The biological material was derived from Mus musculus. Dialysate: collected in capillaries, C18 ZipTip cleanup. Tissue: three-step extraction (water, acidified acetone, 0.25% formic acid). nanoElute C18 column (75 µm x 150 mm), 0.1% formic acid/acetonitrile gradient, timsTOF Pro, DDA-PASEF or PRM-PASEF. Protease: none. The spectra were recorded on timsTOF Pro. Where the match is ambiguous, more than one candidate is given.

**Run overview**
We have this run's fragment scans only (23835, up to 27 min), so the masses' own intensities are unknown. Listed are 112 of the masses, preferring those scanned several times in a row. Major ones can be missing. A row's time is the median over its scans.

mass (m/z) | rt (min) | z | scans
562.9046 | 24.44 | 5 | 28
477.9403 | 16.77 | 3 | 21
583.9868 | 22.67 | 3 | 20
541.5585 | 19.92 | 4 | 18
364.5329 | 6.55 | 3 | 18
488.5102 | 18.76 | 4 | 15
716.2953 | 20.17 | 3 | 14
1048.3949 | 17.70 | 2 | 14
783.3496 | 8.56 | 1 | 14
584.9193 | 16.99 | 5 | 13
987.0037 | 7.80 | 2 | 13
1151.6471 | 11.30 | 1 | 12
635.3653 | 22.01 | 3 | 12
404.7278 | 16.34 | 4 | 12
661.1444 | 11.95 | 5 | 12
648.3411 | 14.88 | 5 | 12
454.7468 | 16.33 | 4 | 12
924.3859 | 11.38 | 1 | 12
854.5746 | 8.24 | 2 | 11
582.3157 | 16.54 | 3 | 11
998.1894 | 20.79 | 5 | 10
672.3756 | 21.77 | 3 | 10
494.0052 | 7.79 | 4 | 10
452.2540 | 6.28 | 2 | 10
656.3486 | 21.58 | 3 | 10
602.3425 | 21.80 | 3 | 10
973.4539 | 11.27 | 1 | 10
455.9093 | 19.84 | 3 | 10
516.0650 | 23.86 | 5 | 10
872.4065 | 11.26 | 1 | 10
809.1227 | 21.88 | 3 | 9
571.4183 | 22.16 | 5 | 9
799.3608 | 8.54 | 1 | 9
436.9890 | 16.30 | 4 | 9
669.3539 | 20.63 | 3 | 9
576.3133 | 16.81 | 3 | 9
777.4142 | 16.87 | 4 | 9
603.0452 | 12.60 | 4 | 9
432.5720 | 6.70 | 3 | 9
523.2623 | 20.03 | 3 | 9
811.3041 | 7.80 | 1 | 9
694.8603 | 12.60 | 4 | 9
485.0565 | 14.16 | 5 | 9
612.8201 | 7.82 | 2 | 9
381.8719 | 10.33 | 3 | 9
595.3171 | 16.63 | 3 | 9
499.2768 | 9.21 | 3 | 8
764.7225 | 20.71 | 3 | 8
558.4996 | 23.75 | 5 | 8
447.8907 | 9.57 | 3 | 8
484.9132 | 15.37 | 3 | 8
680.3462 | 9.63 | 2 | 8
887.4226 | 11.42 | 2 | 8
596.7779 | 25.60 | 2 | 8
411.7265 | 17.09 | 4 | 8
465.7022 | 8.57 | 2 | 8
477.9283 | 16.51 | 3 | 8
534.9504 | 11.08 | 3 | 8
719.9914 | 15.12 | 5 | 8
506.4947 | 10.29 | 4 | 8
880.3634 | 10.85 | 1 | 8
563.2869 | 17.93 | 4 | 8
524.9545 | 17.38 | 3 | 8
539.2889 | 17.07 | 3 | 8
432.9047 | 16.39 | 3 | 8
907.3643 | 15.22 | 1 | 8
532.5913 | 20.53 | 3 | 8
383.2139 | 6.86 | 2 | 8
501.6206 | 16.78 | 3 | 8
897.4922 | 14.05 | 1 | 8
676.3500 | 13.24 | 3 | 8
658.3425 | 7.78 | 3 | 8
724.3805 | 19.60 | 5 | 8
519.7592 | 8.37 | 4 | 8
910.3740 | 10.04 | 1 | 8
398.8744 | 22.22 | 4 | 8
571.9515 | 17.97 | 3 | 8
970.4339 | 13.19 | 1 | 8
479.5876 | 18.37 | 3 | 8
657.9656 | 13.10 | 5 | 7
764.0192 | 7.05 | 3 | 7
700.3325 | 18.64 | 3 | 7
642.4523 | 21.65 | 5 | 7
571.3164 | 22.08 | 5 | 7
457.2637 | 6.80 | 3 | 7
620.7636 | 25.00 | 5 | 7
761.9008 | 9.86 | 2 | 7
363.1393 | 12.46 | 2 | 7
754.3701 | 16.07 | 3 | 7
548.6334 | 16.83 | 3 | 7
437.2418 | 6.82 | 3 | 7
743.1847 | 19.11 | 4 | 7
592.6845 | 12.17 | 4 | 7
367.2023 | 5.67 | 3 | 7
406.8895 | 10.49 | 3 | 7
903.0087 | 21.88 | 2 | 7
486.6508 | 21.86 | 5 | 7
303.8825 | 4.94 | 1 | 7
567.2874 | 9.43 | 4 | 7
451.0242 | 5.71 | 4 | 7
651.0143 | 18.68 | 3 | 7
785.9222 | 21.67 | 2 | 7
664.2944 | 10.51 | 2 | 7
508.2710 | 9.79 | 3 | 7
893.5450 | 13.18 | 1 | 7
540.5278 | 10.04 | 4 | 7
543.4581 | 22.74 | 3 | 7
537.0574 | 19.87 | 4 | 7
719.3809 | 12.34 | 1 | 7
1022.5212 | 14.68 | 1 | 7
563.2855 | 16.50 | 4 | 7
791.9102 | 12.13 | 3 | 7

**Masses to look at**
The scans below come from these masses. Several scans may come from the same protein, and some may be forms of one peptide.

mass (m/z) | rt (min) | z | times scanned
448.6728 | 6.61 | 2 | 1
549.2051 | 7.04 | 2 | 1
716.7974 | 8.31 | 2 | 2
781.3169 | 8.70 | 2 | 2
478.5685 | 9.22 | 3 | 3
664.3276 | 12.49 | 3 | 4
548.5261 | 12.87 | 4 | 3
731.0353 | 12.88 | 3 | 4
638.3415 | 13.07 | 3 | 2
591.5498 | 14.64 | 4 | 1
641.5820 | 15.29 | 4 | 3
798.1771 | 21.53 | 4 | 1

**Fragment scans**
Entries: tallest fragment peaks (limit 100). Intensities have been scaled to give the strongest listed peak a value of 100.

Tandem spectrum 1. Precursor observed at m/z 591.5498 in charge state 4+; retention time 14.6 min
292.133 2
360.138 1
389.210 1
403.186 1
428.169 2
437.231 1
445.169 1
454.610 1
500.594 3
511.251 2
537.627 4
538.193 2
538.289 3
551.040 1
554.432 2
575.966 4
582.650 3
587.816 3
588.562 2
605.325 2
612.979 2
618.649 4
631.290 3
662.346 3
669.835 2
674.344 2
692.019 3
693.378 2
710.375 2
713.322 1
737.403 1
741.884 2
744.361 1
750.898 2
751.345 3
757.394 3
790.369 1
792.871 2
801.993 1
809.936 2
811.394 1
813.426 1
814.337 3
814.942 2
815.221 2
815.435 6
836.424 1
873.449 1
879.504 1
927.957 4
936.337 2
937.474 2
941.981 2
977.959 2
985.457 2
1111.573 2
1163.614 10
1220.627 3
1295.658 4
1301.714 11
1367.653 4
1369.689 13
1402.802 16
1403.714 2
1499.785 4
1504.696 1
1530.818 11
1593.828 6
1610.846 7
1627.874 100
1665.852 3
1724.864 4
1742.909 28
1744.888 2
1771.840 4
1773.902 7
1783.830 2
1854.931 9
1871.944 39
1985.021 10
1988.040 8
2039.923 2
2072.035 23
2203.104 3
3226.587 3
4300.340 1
First choice: SGFSLEDPQTHANRIYRMIK
Confidence: probable, 90%
From: Heat shock protein HSP 90-alpha (Hsp90aa1, P07901)
Peak annotations: y13 at 1627.874, y15 at 1871.944, y14 at 1742.909, y17 at 2072.035, y12 at 1530.818, y10 at 1301.714, y16 at 1985.021, y15-NH3 at 1854.931, y13-NH3 at 1610.846, y15-NH3++ at 927.957, y12-NH3++ at 757.394, y16+++ at 662.346, y5-NH3 at 693.378

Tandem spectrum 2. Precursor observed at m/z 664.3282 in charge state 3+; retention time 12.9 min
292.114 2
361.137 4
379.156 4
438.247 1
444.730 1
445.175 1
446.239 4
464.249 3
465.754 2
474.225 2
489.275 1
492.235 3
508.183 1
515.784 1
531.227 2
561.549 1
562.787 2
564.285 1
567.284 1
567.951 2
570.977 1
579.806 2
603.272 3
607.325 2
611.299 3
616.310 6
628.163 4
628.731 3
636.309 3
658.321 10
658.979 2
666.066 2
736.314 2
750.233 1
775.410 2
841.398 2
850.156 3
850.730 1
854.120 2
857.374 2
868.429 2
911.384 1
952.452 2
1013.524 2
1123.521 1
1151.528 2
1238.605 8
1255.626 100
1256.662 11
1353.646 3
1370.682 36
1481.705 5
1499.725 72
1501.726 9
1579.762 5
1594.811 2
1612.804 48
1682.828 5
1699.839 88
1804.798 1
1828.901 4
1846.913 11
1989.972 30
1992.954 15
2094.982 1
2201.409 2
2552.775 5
Relative to scan 1, this peptide measures about 372.21 Da lighter. Shifted by that mass: that scan's y14 to 1370.682 (y11 here), y15 to 1499.725 (y12 here), y16 to 1612.804 (y13 here), y17 to 1699.839 (y14 here).
First choice: SGFSLEDPQTHANRIYR
Confidence: confident, 99%
From: Heat shock protein HSP 90-alpha (Hsp90aa1, P07901)
Peak annotations: y14 at 1699.839, y12 at 1499.725, y13 at 1612.804, y11 at 1370.682, y15 at 1846.913, precursor-H2O+++ at 658.321, y15+++ at 616.310, y14-NH3 at 1682.828, y12-H2O at 1481.705, y15-H2O at 1828.901, b4 at 379.156, a5 at 464.249, b5 at 492.235, y11-NH3 at 1353.646, b6-H2O at 603.272, b5-H2O at 474.225, y16++ at 952.452, y8-NH3 at 1013.524, y9++ at 579.806, y6-NH3 at 775.410, y13-H2O at 1594.811, b7 at 736.314, y8++ at 515.784, y14+++ at 567.284

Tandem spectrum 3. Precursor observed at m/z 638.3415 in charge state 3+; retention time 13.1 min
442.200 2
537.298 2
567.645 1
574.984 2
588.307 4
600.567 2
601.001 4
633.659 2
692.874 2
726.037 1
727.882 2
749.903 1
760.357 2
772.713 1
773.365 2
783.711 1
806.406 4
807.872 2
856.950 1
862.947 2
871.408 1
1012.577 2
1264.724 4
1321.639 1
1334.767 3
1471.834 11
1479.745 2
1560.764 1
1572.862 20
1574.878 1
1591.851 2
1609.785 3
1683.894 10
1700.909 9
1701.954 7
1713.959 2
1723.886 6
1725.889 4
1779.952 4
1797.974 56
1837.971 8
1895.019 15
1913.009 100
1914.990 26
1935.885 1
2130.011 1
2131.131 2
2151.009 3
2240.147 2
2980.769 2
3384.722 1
First choice: DPQTHANRIYRMIKLG
Confidence: probable, 90%
From: Heat shock protein HSP 90-alpha (Hsp90aa1, P07901)
Peak annotations: precursor at 1913.009, y15 at 1797.974, y13 at 1572.862, y12 at 1471.834, y14-NH3 at 1683.894, y14 at 1700.909, b15 at 1837.971, y15-H2O at 1779.952, y11 at 1334.767, b14++ at 862.947, y14+++ at 567.645

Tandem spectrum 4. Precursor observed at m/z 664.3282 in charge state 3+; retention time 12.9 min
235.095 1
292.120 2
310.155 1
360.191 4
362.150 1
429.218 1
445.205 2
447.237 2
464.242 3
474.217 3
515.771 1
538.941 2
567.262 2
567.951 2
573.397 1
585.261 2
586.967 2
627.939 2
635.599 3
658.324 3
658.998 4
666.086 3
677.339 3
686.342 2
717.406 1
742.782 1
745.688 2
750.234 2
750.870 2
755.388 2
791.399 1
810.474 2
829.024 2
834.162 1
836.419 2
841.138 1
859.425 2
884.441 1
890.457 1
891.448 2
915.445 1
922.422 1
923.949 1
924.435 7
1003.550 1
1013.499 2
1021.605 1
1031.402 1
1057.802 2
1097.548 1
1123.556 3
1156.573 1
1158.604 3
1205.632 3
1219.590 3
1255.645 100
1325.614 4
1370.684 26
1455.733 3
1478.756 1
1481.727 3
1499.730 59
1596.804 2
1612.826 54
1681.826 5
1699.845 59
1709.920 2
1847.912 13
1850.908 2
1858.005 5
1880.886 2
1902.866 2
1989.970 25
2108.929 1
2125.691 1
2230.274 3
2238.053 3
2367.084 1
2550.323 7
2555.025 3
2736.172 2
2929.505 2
Same precursor as scan 2 and at about the same time. Shared peaks include scan 2's y8++, y11, y12, y13 and y14.
First choice: SGFSLEDPQTHANRIYR
Confidence: confident, 99%
From: Heat shock protein HSP 90-alpha (Hsp90aa1, P07901)
Peak annotations: y10 at 1255.645, y12 at 1499.730, y14 at 1699.845, y13 at 1612.826, y11 at 1370.684, y14-H2O at 1681.826, y12-H2O at 1481.727, precursor-H2O+++ at 658.324, y11-NH3++ at 677.339, y9 at 1158.604, y8++ at 515.771, y15++ at 923.949, y15-NH3++ at 915.445

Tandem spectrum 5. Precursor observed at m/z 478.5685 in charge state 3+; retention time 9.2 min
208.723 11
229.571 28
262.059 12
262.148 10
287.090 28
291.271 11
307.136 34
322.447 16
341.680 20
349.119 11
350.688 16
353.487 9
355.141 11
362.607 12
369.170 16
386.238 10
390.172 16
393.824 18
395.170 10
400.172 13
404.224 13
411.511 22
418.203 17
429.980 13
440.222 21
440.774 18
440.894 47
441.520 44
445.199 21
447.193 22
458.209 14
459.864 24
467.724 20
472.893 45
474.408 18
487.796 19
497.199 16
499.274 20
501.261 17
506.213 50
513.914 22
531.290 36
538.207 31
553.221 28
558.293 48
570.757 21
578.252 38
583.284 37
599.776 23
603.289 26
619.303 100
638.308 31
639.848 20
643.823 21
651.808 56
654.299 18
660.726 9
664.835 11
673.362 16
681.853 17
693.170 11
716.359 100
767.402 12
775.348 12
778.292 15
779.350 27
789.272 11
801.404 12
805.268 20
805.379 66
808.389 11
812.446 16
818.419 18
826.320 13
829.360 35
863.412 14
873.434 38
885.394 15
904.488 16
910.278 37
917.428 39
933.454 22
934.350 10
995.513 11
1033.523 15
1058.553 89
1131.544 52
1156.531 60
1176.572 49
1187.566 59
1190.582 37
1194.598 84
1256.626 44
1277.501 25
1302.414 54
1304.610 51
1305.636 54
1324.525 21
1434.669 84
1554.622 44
First choice: no confident match

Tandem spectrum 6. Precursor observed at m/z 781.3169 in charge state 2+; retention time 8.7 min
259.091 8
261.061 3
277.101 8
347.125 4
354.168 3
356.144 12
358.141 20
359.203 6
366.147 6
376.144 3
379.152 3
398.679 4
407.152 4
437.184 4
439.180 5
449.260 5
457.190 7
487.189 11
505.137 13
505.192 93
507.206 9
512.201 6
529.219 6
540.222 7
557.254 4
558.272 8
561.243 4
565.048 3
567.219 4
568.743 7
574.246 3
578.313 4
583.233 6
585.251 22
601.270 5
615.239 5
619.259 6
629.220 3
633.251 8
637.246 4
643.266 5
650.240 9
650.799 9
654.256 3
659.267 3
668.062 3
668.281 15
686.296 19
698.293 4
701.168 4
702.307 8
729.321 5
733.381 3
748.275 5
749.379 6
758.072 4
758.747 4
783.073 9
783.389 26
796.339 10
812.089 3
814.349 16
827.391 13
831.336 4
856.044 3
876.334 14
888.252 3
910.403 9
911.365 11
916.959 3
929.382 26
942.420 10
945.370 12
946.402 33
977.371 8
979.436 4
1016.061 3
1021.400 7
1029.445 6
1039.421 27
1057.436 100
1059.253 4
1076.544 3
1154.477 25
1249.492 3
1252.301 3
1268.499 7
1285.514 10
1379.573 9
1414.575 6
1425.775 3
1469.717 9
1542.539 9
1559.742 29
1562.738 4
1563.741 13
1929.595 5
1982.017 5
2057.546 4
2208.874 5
First choice: PEETQTQDQPMEE
Confidence: confident, 99%
From: Heat shock protein HSP 90-alpha (Hsp90aa1, P07901)
Peak annotations: b9 at 1057.436, y4 at 505.192, b9-H2O at 1039.421, b8 at 929.382, b10 at 1154.477, b5 at 585.251, int. PME at 358.141, b6 at 686.296, b7 at 814.349, b6-H2O at 668.281, y7 at 876.334, b3 at 356.144, y4-H2O at 487.189, b8-H2O at 911.365, b7-H2O at 796.339, b11 at 1285.514, y5 at 633.251, y2-H2O at 259.091, y8 at 977.371, y2 at 277.101, b4 at 457.190, b11-NH3 at 1268.499, b12 at 1414.575, a9 at 1029.445, y5-H2O at 615.239, y6 at 748.275, b4-H2O at 439.180, a5 at 557.254

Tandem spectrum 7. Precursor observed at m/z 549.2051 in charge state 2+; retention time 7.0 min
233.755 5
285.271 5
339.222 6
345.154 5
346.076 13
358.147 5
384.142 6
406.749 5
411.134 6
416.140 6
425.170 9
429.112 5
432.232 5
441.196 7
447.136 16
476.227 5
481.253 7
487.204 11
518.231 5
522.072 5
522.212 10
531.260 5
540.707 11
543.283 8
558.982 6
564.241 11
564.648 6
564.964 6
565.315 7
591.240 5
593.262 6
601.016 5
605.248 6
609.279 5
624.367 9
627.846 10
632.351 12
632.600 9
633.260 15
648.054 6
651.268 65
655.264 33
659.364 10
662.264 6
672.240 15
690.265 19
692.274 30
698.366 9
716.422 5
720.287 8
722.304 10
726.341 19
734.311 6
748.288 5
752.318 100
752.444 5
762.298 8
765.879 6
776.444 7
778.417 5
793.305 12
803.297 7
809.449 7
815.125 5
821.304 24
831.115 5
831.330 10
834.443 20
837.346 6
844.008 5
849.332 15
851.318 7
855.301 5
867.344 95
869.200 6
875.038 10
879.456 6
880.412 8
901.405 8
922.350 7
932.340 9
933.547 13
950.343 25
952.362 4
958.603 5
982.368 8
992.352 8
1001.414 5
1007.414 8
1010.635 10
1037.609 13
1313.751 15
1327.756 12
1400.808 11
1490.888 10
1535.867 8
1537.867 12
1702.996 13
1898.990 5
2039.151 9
First choice: DDDTSRMEE
Confidence: confident, 99%
From: Heat shock protein HSP 90-alpha (Hsp90aa1, P07901)
Peak annotations: y6 at 752.318, y7 at 867.344, y5 at 651.268, b8 at 950.343, b7 at 821.304, b6 at 690.265, b4 at 447.136, y5-H2O at 633.260, y7-H2O at 849.332, a7 at 793.305, y4 at 564.241, y7-H2O++ at 425.170, b8-H2O at 932.340, y8 at 982.368, a8 at 922.350, b7-H2O at 803.297, y6-H2O at 734.311, a6 at 662.264, int. TSRM at 476.227

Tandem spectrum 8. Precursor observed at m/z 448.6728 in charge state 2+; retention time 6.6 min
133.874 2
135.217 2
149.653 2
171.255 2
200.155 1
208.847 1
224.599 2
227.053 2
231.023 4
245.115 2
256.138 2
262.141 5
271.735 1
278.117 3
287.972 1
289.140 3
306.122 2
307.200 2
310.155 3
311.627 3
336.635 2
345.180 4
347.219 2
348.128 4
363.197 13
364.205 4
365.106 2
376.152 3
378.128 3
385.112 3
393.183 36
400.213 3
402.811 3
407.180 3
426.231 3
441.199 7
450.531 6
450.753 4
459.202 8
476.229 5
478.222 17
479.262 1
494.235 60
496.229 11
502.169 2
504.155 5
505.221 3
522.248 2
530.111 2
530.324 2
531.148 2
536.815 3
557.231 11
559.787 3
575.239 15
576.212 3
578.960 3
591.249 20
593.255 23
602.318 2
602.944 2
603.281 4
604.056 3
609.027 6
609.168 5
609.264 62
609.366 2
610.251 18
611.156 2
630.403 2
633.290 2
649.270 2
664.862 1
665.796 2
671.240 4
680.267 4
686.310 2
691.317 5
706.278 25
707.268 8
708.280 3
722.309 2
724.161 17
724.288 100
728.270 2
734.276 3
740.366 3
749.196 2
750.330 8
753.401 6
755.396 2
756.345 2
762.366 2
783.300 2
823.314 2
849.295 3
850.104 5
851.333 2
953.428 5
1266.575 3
First choice: GDDDTSRM
Confidence: probable, 95%
From: Heat shock protein HSP 90-alpha (Hsp90aa1, P07901)
Peak annotations: y6 at 724.288, y5 at 609.264, y4 at 494.235, y6-H2O at 706.278, y5-H2O at 591.249, y6-NH3 at 707.268, y4-H2O at 476.229, b5 at 504.155

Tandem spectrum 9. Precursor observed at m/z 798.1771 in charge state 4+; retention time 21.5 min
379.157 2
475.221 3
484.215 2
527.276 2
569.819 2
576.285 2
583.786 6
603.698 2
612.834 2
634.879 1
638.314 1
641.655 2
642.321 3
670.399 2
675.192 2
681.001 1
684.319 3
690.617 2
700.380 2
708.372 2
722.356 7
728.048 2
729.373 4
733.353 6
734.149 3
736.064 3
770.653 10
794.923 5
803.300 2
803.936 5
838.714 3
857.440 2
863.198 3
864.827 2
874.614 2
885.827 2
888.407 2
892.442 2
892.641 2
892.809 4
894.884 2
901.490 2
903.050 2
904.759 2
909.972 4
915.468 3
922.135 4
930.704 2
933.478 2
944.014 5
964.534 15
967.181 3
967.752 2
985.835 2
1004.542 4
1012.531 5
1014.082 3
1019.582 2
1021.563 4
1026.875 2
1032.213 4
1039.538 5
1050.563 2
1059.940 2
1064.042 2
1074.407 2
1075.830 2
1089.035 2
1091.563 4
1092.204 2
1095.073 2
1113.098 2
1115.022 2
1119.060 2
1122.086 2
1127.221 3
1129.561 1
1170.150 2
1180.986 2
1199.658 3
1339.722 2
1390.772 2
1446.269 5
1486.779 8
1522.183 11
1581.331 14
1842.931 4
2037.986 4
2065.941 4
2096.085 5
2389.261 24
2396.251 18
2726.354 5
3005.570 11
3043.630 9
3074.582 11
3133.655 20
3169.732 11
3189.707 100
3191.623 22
First choice: none found

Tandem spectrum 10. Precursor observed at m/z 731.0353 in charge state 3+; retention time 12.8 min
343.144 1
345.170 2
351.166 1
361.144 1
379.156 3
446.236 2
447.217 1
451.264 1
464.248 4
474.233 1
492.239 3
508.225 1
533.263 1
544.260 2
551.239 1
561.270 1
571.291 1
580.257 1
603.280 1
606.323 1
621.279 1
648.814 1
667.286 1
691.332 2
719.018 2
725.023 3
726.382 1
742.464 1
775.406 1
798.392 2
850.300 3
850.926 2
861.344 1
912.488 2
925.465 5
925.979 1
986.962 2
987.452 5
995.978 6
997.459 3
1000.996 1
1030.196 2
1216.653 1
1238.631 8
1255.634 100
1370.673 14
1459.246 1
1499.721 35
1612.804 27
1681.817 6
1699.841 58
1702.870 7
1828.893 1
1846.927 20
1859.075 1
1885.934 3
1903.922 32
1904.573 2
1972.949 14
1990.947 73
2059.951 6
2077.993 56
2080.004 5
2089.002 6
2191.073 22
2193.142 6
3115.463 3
Compared with scan 2, the neutral mass is about 200.12 Da heavier. Recurring here: that scan's y11, y12, y13, y14 and y15.
First choice: LSSGFSLEDPQTHANRIYR
Confidence: confident, 99%
From: Heat shock protein HSP 90-alpha (Hsp90aa1, P07901)
Peak annotations: y10 at 1255.634, y17 at 1990.947, y14 at 1699.841, y18 at 2077.993, y12 at 1499.721, y16 at 1903.922, y13 at 1612.804, precursor at 2191.073, y15 at 1846.927, y11 at 1370.673, y17-H2O at 1972.949, y10-NH3 at 1238.631, y14-H2O at 1681.817, y17++ at 995.978, y18-H2O at 2059.951, y17-NH3++ at 987.452, a5 at 464.248, int. SSGF at 379.156, b5 at 492.239, precursor-H2O+++ at 725.023, y16-H2O at 1885.934, b4 at 345.170, y17-H2O++ at 986.962, y13-NH3++ at 798.392, b13-H2O++ at 691.332, y7-NH3 at 912.488, b6-H2O at 561.270, b5-H2O at 474.233, y6-NH3 at 775.406, y9-NH3++ at 571.291, y3 at 451.264, y15-H2O at 1828.893

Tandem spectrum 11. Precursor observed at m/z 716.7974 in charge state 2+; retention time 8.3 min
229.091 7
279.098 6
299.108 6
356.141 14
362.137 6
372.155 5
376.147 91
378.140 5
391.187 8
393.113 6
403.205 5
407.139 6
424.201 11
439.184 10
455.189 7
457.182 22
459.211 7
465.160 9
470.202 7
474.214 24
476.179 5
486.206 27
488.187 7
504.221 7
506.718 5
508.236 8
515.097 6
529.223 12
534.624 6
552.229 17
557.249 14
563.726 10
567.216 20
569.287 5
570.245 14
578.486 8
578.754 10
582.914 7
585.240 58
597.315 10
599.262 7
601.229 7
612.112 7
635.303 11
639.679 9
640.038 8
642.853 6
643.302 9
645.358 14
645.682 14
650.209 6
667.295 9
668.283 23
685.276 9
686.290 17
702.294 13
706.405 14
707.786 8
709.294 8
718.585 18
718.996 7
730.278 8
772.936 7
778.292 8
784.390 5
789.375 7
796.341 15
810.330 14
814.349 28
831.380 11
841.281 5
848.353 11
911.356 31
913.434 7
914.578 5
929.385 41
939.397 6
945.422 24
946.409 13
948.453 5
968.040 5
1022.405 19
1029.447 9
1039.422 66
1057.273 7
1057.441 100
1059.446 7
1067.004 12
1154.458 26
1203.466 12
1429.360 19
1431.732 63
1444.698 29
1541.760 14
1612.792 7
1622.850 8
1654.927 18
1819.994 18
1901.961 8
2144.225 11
Compared with scan 6, the neutral mass is about 129.04 Da lighter. Recurring here: scan 6's b3, b4, b5, b6, b7, b8 and b9. Moved by the same mass: scan 6's y4 to 376.147 (y3 here), y5 to 504.221 (y4 here).
First choice: PEETQTQDQPME
Confidence: confident, 99%
From: Heat shock protein HSP 90-alpha (Hsp90aa1, P07901)
Peak annotations: b9 at 1057.441, y3 at 376.147, b9-H2O at 1039.422, b5 at 585.240, b8 at 929.385, b8-H2O at 911.356, b7 at 814.349, y4-H2O at 486.206, b6-H2O at 668.283, b4 at 457.182, b6 at 686.290, b7-H2O at 796.341, b3 at 356.141, a5 at 557.249, y7 at 848.353, b4-H2O at 439.184, y6-NH3 at 730.278, precursor-H2O++ at 707.786, y9-H2O at 1059.446, y4 at 504.221, y5-H2O at 601.229, y2 at 279.098

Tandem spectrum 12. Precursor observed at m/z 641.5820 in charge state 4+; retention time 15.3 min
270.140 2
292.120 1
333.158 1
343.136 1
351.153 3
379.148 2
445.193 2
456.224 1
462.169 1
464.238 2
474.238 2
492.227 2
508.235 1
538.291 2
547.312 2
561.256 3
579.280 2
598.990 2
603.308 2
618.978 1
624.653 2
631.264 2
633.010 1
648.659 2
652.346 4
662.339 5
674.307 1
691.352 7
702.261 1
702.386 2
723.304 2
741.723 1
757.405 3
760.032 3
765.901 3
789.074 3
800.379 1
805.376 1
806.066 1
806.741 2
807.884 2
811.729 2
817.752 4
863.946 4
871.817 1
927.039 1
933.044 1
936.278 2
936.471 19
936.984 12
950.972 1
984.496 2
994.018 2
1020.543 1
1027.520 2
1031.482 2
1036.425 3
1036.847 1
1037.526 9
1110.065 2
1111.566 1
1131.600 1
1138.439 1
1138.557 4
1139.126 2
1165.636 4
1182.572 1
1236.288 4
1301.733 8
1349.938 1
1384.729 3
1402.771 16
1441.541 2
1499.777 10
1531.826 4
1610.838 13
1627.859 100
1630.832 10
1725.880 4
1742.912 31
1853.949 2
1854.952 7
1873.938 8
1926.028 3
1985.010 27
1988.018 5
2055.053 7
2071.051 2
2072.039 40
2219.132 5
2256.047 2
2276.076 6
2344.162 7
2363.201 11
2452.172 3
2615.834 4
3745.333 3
Relative to scan 1, the neutral mass is about 200.13 Da heavier. The peaks in common include that scan's y10, y13, y14, y16, y16+++ and y17.
First choice: LSSGFSLEDPQTHANRIYRMIK
Confidence: confident, 99%
From: Heat shock protein HSP 90-alpha (Hsp90aa1, P07901)
Peak annotations: y13 at 1627.859, y17 at 2072.039, y14 at 1742.912, y16 at 1985.010, y15++ at 936.471, y11 at 1402.771, y13-NH3 at 1610.838, y20 at 2363.201, y10 at 1301.733, y15-NH3 at 1854.952, y17+++ at 691.352, y17-NH3 at 2055.053, y16+++ at 662.339, y18 at 2219.132, y14-NH3 at 1725.880, y19++ at 1138.557, y11-H2O at 1384.729, y12++ at 765.901, y12-NH3++ at 757.405, b6-H2O at 561.256, y18++ at 1110.065, b6 at 579.280, y16-NH3++ at 984.496, y8++ at 547.312, b5-H2O at 474.238, b3-H2O at 270.140, y15+++ at 624.653, y17-H2O++ at 1027.520, int. SLED at 445.193, b17 at 1853.949

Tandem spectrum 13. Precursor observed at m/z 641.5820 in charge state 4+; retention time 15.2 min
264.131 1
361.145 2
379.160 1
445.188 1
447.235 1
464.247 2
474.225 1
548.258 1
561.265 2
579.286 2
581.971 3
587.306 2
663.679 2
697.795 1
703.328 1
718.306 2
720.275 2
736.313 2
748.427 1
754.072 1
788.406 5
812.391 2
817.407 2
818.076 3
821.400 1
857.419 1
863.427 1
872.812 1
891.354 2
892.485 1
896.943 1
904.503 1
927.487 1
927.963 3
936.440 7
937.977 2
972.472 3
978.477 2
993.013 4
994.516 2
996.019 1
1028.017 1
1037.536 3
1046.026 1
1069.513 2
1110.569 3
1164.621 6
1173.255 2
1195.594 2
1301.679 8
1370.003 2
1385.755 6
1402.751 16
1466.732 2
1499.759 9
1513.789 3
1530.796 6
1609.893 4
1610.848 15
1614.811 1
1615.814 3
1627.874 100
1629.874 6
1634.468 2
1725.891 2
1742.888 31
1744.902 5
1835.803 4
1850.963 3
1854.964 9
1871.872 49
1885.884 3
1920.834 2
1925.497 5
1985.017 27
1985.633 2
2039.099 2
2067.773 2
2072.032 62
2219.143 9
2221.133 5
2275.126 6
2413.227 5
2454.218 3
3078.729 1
Same precursor as scan 12 and at about the same time. Shared peaks include that scan's b6, y11, y13, y14, y16, y17 and y18.
First choice: LSSGFSLEDPQTHANRIYRMIK
Confidence: probable, 90%
From: Heat shock protein HSP 90-alpha (Hsp90aa1, P07901)
Peak annotations: y13 at 1627.874, y17 at 2072.032, y14 at 1742.888, y16 at 1985.017, y11 at 1402.751, y13-NH3 at 1610.848, y15-NH3 at 1854.964, y18 at 2219.143, b9 at 936.440, y12 at 1530.796, y11-NH3 at 1385.755, y20+++ at 788.406, y16++ at 993.013, y13-H2O at 1609.893, y15-NH3++ at 927.963, y12-NH3 at 1513.789, y21+++ at 817.407, b6-H2O at 561.265, b6 at 579.286, y14-NH3 at 1725.891, b5-H2O at 474.225, int. SSGF at 379.160, y17-NH3++ at 1028.017, y15-H2O++ at 927.487, y14-NH3++ at 863.427, b8 at 821.400, int. SLED at 445.188

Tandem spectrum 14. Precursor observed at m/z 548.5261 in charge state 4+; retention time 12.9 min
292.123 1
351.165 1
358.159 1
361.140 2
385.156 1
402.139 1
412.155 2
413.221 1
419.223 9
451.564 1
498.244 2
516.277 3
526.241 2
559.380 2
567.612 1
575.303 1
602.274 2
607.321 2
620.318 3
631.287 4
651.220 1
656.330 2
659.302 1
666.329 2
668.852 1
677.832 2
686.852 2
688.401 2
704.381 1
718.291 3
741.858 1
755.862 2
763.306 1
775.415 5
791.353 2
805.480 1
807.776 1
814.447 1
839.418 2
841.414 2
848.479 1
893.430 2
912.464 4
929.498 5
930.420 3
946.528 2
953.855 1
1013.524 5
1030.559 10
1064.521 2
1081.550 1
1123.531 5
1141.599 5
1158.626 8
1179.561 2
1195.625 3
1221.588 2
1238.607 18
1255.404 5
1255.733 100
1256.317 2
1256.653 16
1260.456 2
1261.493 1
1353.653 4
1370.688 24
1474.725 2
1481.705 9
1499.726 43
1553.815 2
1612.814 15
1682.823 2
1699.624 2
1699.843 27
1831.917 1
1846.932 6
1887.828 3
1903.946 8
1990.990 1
The same neutral mass as scan 10, in a different charge state and at about the same time. Shared peaks include scan 10's y11, y12, y13, y14, y15 and y16.
First choice: LSSGFSLEDPQTHANRIYR
Confidence: confident, 99%
From: Heat shock protein HSP 90-alpha (Hsp90aa1, P07901)
Peak annotations: y12 at 1499.726, y14 at 1699.843, y11 at 1370.688, y13 at 1612.814, y8 at 1030.559, y10+++ at 419.223, y12-H2O at 1481.705, y9 at 1158.626, y16 at 1903.946, y15 at 1846.932, y6-NH3 at 775.415, y7 at 929.498, y9-NH3 at 1141.599, y8-NH3 at 1013.524, y11-NH3 at 1353.653, y7-NH3 at 912.464, y14-NH3 at 1682.823, y14-H2O++ at 841.414, int. LED at 358.159, y5-NH3 at 704.381, y12-NH3++ at 741.858, y17 at 1990.990

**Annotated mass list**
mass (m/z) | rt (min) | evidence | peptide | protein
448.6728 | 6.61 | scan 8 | GDDDTSRM | Hsp90aa1
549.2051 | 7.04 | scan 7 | DDDTSRMEE | Hsp90aa1
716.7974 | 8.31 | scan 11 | PEETQTQDQPME | Hsp90aa1
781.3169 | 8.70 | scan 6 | PEETQTQDQPMEE | Hsp90aa1
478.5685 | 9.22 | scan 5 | unknown | -
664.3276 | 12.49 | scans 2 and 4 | SGFSLEDPQTHANRIYR | Hsp90aa1
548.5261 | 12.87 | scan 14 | LSSGFSLEDPQTHANRIYR | Hsp90aa1
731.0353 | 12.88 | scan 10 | LSSGFSLEDPQTHANRIYR | Hsp90aa1
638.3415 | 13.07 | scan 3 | DPQTHANRIYRMIKLG | Hsp90aa1
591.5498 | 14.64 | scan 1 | SGFSLEDPQTHANRIYRMIK | Hsp90aa1
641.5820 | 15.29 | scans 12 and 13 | LSSGFSLEDPQTHANRIYRMIK | Hsp90aa1
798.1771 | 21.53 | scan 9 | unknown | -

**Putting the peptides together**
- Scans 1, 2, 3, 4, 6, 7, 8, 10, 11, 12, 13 and 14: 9 peptides of Heat shock protein HSP 90-alpha (Hsp90aa1, P07901). These scans cover residues 2-14, 673-696 and 722-731 of its 733 residues.